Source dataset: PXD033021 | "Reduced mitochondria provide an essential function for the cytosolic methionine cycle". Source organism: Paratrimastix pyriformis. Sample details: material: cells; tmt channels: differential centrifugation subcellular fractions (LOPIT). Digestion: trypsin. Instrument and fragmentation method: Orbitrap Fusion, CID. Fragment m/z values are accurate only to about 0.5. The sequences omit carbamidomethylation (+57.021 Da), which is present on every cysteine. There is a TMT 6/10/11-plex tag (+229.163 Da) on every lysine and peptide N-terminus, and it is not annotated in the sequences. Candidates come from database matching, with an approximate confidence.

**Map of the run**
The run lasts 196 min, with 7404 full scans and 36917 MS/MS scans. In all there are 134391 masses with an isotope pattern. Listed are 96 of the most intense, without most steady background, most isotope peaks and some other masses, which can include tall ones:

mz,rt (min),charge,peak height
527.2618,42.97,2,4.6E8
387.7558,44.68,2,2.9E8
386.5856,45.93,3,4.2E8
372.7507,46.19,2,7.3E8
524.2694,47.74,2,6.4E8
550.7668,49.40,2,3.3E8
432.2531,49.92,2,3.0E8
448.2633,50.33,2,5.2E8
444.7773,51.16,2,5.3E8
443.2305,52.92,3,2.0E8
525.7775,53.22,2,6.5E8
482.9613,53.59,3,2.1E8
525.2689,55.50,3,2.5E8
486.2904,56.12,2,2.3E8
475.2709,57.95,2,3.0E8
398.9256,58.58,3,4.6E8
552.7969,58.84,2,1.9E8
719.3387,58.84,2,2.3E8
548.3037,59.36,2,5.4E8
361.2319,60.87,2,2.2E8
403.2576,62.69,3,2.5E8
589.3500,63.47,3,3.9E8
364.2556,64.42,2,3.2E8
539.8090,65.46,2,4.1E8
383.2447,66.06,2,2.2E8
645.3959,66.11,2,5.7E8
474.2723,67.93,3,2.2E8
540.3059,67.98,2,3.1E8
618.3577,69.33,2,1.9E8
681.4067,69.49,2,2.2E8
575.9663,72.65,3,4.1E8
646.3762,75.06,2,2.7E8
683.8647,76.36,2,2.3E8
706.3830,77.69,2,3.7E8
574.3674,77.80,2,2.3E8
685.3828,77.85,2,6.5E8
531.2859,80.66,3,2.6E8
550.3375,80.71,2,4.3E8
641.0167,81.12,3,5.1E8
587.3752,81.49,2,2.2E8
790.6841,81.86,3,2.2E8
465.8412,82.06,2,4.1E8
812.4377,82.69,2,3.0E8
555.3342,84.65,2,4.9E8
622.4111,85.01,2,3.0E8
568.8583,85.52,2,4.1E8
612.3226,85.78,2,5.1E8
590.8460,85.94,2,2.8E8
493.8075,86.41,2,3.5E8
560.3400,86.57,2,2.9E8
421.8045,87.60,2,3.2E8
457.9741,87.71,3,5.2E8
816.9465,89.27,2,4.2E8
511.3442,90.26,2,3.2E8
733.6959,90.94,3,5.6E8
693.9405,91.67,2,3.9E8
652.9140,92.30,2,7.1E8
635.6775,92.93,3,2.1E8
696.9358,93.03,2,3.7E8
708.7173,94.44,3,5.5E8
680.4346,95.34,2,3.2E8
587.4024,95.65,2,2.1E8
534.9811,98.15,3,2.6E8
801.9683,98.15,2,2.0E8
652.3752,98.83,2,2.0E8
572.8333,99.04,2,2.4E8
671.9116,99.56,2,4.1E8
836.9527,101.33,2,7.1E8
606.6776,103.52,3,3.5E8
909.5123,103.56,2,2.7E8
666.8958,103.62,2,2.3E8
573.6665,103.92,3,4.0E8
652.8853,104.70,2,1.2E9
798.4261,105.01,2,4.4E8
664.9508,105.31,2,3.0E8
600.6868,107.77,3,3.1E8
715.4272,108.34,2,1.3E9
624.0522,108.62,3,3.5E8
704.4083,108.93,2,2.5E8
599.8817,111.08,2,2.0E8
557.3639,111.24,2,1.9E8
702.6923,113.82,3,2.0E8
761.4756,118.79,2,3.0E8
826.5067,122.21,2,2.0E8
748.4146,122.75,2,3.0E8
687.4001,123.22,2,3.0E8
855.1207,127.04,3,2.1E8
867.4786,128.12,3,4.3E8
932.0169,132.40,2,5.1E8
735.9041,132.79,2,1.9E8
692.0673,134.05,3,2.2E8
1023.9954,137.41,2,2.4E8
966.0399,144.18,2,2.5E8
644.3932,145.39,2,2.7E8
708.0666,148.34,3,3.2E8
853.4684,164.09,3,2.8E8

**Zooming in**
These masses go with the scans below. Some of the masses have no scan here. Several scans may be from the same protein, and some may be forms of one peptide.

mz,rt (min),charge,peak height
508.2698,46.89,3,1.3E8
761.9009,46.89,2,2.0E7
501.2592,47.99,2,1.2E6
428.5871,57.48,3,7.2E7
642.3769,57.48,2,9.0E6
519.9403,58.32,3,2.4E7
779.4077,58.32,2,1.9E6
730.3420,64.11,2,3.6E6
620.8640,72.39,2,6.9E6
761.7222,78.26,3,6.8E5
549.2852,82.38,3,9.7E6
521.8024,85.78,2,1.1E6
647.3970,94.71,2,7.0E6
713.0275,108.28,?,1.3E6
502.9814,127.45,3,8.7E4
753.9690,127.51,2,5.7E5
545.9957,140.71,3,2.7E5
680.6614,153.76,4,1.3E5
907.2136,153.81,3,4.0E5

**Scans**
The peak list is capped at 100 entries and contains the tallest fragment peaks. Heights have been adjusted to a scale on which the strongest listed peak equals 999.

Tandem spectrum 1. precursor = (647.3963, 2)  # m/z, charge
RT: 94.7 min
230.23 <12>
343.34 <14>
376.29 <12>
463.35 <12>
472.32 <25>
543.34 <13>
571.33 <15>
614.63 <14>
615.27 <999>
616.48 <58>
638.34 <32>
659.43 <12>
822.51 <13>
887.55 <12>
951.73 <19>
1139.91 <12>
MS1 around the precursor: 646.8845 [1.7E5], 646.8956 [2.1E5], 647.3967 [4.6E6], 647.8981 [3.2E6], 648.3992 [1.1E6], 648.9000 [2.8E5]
Best hit: IEVM[+15.9949]LSK (90%)
From: 40S ribosomal protein S9-2 (PAPYR_5108, A0ABQ8UIJ8)
Annotated peaks: 376.29: y1 +K | 463.35: y2 +S | 472.32: b2 +IE | 571.33: b3 +V | 638.34: p-H2O++

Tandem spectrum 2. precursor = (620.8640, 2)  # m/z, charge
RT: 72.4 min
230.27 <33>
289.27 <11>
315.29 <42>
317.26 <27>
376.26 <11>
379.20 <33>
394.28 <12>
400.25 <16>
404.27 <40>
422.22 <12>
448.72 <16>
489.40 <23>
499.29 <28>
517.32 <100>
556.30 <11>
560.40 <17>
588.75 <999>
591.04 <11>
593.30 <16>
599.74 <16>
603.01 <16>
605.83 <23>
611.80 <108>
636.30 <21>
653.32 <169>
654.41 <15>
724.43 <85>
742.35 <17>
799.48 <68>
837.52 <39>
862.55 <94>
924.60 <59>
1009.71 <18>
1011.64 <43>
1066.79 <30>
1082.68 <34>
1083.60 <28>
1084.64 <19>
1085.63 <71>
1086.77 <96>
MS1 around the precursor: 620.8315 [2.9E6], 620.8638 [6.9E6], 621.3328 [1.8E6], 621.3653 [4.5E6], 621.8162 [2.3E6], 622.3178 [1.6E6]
Best hit: SSLAPGGPLGR (99%)
From: 40S ribosomal protein S9-2 (PAPYR_5108, A0ABQ8UIJ8)
Annotated peaks: 653.32: y7 | 724.43: y8 +A | 837.52: y9 +L | 924.60: y10 +S | 317.26: b1 +S | 404.27: b2 +S | 517.32: b3 +L | 799.48: b7 | 1066.79: b10 +PLG | 636.30: y7-NH3 | 289.27: a1 | 376.26: a2 | 489.40: a3 | 611.80: p-H2O++ | 654.41: y7 M+1

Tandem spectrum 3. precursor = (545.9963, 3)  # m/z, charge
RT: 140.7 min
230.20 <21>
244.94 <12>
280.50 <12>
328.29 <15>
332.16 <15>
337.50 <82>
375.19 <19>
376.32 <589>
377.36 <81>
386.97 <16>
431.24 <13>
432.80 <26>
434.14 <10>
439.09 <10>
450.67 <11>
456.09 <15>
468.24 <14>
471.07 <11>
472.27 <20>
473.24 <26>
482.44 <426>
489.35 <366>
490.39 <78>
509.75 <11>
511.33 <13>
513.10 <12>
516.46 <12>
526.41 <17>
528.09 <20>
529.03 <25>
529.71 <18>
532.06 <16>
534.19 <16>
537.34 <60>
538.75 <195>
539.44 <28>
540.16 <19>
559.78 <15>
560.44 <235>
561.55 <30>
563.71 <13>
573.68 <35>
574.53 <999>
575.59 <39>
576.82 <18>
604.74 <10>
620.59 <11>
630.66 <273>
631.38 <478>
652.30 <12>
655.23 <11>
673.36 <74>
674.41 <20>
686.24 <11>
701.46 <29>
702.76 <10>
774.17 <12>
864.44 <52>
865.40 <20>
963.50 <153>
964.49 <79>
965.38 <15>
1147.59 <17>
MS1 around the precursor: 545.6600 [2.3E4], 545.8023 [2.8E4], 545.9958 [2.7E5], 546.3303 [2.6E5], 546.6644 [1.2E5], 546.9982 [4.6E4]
Best hit: QN[+0.9840]LDYVLALK (55%); alternatively Q[+0.9840]NLDYVLALK (45%)
Same sequence; the site is what is uncertain.
From: 40S ribosomal protein S9-2 (PAPYR_5108, A0ABQ8UIJ8)
Annotated peaks, taking the likeliest candidate: 376.32: y1 +K | 489.35: y2 +L | 560.44: y3 +A | 337.50: y4++ +L | 473.24: b2 +QN[+0.9840] | 701.46: b4 +LD | 864.44: b5 +Y | 432.80: b5++ | 963.50: b6 +V | 482.44: b6++ | 538.75: b7++ +L | 574.53: b8++ +A | 630.66: b9++ or y9-H2O++ | 377.36: y1 M+1 | 490.39: y2 M+1 | 561.55: y3 M+1 | 865.40: b5 M+1 | 964.49: b6 M+1

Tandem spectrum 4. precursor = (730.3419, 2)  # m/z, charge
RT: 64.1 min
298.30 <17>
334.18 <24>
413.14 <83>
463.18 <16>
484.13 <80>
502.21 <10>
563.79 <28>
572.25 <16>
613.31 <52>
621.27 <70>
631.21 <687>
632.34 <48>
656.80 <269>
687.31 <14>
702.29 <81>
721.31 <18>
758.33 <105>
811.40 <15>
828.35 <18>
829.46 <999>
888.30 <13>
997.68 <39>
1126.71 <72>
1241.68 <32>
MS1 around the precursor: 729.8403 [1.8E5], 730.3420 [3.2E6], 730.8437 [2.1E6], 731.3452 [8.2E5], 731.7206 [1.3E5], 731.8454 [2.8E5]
Best hit: AAAEDAAPAEDAE (99%)
From: 40S ribosomal protein S9-2 (PAPYR_5108, A0ABQ8UIJ8)
Annotated peaks: 334.18: y3 +DAE | 463.18: y4 +E | 631.21: y6 +PA | 702.29: y7 +A | 687.31: b5 | 758.33: b6 +A | 829.46: b7 +A | 997.68: b9 +PA | 1126.71: b10 +E | 1241.68: b11 +D | 613.31: y6-H2O | 811.40: b7-H2O | 632.34: y6 M+1

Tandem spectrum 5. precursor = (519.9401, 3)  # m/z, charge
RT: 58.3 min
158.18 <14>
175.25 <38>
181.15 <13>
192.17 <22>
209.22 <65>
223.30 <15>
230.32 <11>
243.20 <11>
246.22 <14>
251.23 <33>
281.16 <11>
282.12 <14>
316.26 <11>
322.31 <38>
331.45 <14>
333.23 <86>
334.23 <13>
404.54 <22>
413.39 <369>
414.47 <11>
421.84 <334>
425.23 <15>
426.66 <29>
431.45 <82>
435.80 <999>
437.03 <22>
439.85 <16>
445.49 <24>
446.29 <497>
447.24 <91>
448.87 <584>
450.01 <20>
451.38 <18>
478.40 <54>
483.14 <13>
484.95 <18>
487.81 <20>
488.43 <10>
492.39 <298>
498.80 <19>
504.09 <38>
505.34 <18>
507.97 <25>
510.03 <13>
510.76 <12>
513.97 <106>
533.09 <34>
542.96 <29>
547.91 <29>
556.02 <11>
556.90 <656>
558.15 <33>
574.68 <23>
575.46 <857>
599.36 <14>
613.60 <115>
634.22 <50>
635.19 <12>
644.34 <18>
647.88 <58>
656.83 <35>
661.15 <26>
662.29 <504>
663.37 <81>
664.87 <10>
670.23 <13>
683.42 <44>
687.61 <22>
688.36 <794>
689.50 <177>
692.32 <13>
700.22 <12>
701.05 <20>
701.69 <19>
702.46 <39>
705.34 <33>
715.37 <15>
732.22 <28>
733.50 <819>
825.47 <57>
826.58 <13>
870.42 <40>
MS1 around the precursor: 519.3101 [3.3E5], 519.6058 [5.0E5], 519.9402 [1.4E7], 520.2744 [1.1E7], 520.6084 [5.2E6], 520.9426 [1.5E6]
Best hit: TDSEAHLELSAR (99%)
From: 40S ribosomal protein S9-2 (PAPYR_5108, A0ABQ8UIJ8)
Annotated peaks: 175.25: y1 +R | 333.23: y3 +SA | 575.46: y5 +EL | 688.36: y6 +L | 825.47: y7 +H | 413.39: y7++ | 448.87: y8++ +A | 662.29: b4 | 733.50: b5 +A | 870.42: b6 +H | 435.80: b6++ | 492.39: b7++ +L | 613.60: b9++ +EL | 656.83: b10++ +S | 647.88: b10-H2O++ | 705.34: a5 | 446.29: y4 or b2 | 556.90: b8++ or y10++ | 663.37: b4 M+1 | 689.50: y6 M+1 | 826.58: y7 M+1

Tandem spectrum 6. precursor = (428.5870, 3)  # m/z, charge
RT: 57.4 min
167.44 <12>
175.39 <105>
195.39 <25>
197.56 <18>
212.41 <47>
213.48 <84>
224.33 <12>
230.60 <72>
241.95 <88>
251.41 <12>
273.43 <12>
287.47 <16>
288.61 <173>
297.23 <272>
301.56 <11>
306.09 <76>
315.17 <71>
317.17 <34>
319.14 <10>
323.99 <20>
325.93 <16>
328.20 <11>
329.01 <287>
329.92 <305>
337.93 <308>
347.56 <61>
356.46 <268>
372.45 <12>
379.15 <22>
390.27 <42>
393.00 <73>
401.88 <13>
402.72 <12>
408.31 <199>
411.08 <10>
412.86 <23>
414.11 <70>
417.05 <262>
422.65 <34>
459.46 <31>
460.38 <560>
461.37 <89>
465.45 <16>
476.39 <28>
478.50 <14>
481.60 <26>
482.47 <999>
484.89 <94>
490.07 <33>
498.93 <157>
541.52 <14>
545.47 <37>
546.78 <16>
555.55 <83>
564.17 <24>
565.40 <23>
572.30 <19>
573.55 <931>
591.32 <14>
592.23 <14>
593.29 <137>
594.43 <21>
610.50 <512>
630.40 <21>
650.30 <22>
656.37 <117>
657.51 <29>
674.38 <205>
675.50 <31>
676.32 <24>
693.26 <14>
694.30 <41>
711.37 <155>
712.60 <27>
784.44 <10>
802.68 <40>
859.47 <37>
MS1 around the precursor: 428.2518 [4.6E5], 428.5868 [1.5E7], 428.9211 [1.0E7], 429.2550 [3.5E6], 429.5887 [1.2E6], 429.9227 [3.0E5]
Best hit: VMITQGHIR (99%)
From: 40S ribosomal protein S9-2 (PAPYR_5108, A0ABQ8UIJ8)
Annotated peaks: 175.39: y1 +R | 213.48: y3++ +HI | 482.47: y4 +G | 241.95: y4++ | 610.50: y5 +Q | 306.09: y5++ | 711.37: y6 +T | 356.46: y6++ | 412.86: y7++ +I | 460.38: b2 +VM | 573.55: b3 +I | 674.38: b4 +T | 337.93: b4++ | 802.68: b5 +Q | 498.93: b7++ +GH | 408.31: y3-NH3 | 329.01: b4-H2O++ | 545.47: a3 | 555.55: b8++ or b3-H2O | 461.37: b2 M+1 | 675.50: b4 M+1

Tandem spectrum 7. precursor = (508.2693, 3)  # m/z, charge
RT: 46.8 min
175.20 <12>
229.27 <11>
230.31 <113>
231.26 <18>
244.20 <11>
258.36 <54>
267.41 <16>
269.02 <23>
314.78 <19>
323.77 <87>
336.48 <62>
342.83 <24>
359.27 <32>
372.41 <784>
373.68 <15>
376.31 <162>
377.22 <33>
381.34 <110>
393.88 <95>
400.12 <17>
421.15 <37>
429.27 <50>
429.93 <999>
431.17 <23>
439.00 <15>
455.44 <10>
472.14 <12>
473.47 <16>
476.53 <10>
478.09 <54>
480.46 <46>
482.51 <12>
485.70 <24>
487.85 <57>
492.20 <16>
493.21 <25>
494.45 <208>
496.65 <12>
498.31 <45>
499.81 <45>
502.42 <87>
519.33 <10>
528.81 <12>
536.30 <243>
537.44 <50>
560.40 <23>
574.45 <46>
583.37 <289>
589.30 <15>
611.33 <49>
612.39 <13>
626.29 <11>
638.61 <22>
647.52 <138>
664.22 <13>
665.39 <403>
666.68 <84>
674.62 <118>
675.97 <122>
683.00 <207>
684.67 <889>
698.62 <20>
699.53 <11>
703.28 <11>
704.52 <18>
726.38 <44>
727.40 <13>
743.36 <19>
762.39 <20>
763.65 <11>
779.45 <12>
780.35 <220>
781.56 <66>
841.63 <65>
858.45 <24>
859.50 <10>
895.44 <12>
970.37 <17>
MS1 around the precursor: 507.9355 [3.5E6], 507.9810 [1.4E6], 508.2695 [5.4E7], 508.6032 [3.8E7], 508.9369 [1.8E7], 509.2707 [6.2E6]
Best hit: ERLDDECK (99%)
From: 40S ribosomal protein S9-2 (PAPYR_5108, A0ABQ8UIJ8)
Annotated peaks: 376.31: y1 +K | 536.30: y2 +C | 665.39: y3 +E | 780.35: y4 +D | 258.36: b2++ +ER | 372.41: b4++ +LD | 858.45: b5 +D | 429.93: b5++ | 494.45: b6++ +E | 762.39: y4-H2O | 498.31: b2-NH3 | 611.33: b3-NH3 | 726.38: b4-NH3 | 502.42: p-H2O+++ | 377.22: y1 M+1 | 537.44: y2 M+1 | 612.39: b3-NH3 M+1 | 727.40: b4-NH3 M+1 | 859.50: b5 M+1

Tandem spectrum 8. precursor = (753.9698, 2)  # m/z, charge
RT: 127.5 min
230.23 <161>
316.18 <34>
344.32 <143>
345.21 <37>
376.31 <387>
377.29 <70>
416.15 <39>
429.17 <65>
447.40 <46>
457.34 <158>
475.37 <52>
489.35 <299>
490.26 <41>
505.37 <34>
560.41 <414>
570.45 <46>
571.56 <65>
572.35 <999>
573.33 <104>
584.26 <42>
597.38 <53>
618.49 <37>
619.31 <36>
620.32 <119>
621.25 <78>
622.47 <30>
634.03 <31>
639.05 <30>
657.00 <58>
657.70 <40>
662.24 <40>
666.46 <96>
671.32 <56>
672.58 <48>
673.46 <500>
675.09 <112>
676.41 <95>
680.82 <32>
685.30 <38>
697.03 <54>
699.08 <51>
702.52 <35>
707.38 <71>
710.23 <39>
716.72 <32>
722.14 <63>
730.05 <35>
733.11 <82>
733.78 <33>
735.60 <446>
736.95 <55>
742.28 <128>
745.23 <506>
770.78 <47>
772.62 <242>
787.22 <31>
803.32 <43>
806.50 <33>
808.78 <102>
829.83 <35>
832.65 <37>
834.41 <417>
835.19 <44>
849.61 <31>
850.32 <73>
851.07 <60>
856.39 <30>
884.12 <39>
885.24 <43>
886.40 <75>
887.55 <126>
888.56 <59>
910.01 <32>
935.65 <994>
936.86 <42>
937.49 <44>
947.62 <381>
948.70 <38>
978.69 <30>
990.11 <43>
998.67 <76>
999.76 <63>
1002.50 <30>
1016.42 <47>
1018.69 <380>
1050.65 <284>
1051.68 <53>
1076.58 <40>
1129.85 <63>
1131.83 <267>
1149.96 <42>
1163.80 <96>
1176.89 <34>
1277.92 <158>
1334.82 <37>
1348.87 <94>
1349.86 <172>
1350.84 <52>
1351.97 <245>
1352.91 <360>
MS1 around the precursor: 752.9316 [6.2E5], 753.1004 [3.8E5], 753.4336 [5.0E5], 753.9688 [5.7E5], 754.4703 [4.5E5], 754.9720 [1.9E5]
Best hit: NLDYVLALK (99%)
From: 40S ribosomal protein S9-2 (PAPYR_5108, A0ABQ8UIJ8)
Annotated peaks: 376.31: y1 +K | 489.35: y2 +L | 560.41: y3 +A | 673.46: y4 +L | 772.62: y5 +V | 935.65: y6 +Y | 1050.65: y7 +D | 1163.80: y8 +L | 344.32: b1 +N | 457.34: b2 +L | 572.35: b3 +D | 735.60: b4 +Y | 834.41: b5 +V | 947.62: b6 +L | 1018.69: b7 +A | 1131.83: b8 +L | 316.18: a1 | 707.38: a4 | 806.50: a5 | 745.23: p-H2O++ | 377.29: y1 M+1 | 490.26: y2 M+1 | 573.33: b3 M+1 | 948.70: b6 M+1 | 1051.68: y7 M+1

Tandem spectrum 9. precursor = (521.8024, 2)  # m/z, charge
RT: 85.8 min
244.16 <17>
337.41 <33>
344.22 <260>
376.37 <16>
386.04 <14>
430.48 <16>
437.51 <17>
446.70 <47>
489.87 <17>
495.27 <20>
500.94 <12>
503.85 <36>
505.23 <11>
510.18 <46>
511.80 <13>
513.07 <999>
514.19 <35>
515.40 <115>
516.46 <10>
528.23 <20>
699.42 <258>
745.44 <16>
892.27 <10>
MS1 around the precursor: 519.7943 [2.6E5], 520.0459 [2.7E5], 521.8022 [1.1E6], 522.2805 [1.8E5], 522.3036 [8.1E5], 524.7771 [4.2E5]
Best hit: not identified

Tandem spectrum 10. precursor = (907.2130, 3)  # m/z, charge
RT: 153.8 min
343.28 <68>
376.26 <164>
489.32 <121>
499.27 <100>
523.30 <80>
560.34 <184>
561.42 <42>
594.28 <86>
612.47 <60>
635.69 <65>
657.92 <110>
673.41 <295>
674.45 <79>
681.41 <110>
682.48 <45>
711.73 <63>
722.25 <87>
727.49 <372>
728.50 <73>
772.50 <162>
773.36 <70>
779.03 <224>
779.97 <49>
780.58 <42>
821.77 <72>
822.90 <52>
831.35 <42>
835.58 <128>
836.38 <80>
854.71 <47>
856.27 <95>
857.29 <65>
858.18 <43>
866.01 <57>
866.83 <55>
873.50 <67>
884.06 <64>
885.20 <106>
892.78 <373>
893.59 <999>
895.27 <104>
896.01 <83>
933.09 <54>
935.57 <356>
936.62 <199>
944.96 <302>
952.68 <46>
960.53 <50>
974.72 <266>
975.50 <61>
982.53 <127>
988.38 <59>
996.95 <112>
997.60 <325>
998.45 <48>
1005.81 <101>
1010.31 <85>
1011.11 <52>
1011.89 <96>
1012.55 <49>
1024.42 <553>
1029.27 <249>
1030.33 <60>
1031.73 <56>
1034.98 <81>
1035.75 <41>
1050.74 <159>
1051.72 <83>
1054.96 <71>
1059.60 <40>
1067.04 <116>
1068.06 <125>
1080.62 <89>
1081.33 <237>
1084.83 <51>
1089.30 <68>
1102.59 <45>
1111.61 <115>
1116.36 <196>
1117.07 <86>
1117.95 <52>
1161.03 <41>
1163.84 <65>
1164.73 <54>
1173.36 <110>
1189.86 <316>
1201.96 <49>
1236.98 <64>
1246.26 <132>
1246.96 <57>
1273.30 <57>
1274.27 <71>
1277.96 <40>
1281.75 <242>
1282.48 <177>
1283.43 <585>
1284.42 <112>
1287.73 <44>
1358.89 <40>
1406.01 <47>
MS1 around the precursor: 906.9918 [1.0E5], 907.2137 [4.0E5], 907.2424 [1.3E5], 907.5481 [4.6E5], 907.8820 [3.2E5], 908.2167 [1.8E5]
Against scan 8, the neutral mass is about 1212.69 Da heavier. Shared peaks include scan 8's y1, y2, y3, y4, y5, y6 and y7.
Best hit: LGVLDETKQNLDYVLALK (99%)
From: 40S ribosomal protein S9-2 (PAPYR_5108, A0ABQ8UIJ8)
Annotated peaks: 376.26: y1 +K | 489.32: y2 +L | 560.34: y3 +A | 673.41: y4 +L | 772.50: y5 +V | 935.57: y6 +Y | 1050.74: y7 +D | 996.95: y13++ | 1111.61: y15++ +LD | 343.28: b1 +L | 499.27: b3 +GV | 612.47: b4 +L | 727.49: b5 +D | 657.92: b8++ +ETK | 722.25: b9++ +Q | 779.03: b10++ +N | 835.58: b11++ +L | 892.78: b12++ +D | 974.72: b13++ +Y | 1024.42: b14++ +V | 1080.62: b15++ +L | 1116.36: b16++ +A | 594.28: b4-H2O | 561.42: y3 M+1 | 674.45: y4 M+1 | 728.50: b5 M+1 | 773.36: y5 M+1 | 936.62: y6 M+1 | 1051.72: y7 M+1

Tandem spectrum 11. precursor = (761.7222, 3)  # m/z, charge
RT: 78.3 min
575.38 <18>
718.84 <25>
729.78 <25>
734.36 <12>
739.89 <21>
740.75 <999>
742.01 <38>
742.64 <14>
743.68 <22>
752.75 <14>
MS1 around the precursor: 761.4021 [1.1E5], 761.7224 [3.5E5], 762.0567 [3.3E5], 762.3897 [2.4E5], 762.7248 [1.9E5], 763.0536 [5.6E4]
Best hit: no peptide assigned

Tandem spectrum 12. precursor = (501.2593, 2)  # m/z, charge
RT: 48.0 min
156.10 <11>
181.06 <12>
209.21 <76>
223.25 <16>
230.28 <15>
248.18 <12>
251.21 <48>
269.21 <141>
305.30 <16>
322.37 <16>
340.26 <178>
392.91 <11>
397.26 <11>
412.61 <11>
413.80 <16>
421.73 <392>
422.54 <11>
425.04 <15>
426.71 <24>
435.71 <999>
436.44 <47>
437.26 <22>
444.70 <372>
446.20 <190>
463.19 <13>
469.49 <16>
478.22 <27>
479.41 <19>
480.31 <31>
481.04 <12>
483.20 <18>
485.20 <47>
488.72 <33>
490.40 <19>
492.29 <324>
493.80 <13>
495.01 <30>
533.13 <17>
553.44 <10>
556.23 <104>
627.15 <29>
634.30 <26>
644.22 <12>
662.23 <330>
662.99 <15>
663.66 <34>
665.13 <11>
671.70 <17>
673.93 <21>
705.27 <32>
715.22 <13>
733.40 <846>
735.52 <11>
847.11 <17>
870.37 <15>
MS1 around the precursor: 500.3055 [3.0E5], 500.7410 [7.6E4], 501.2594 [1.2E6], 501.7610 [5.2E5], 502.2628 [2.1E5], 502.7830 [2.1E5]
Against scan 5, this peptide measures about 556.29 Da lighter. Recurring here: that scan's b4, b5 and b6++. Shifted by that mass: that scan's y7 to 269.21 (y2 here).
Best hit: TDSEAHL (99%)
From: 40S ribosomal protein S9-2 (PAPYR_5108, A0ABQ8UIJ8)
Annotated peaks: 269.21: y2 +HL | 340.26: y3 +A | 556.23: y5 +SE | 446.20: b2 +TD | 662.23: b4 +SE | 733.40: b5 +A | 435.71: b6++ +H | 251.21: y2-H2O | 634.30: a4 | 705.27: a5 | 492.29: p-H2O++

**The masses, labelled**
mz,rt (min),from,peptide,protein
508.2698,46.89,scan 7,ERLDDECK,40S ribosomal protein S9-2 (A0ABQ8UIJ8)
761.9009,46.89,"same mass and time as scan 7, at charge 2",ERLDDECK,40S ribosomal protein S9-2 (A0ABQ8UIJ8)
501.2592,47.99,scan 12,TDSEAHL,40S ribosomal protein S9-2 (A0ABQ8UIJ8)
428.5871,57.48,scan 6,VMITQGHIR,40S ribosomal protein S9-2 (A0ABQ8UIJ8)
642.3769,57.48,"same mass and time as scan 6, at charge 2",VMITQGHIR,40S ribosomal protein S9-2 (A0ABQ8UIJ8)
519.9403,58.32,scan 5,TDSEAHLELSAR,40S ribosomal protein S9-2 (A0ABQ8UIJ8)
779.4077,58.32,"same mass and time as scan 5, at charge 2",TDSEAHLELSAR,40S ribosomal protein S9-2 (A0ABQ8UIJ8)
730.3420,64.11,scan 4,AAAEDAAPAEDAE,40S ribosomal protein S9-2 (A0ABQ8UIJ8)
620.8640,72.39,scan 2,SSLAPGGPLGR,40S ribosomal protein S9-2 (A0ABQ8UIJ8)
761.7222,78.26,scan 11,unknown,-
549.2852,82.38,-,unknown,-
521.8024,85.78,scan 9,unknown,-
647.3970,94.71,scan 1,IEVM[+15.9949]LSK,40S ribosomal protein S9-2 (A0ABQ8UIJ8)
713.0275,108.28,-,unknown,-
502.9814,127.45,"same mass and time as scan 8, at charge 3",NLDYVLALK,40S ribosomal protein S9-2 (A0ABQ8UIJ8)
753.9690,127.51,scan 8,NLDYVLALK,40S ribosomal protein S9-2 (A0ABQ8UIJ8)
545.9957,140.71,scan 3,QN[+0.9840]LDYVLALK (site uncertain),40S ribosomal protein S9-2 (A0ABQ8UIJ8)
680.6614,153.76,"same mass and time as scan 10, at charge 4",LGVLDETKQNLDYVLALK,40S ribosomal protein S9-2 (A0ABQ8UIJ8)
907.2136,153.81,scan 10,LGVLDETKQNLDYVLALK,40S ribosomal protein S9-2 (A0ABQ8UIJ8)

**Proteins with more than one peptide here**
- Scans 1, 2, 3, 4, 5, 6, 7, 8, 10 and 12: 10 peptides of 40S ribosomal protein S9-2 (PAPYR_5108, A0ABQ8UIJ8). These scans cover residues 19-26, 42-48, 80-97, 124-132, 147-169 and 181-193 of its 193 residues.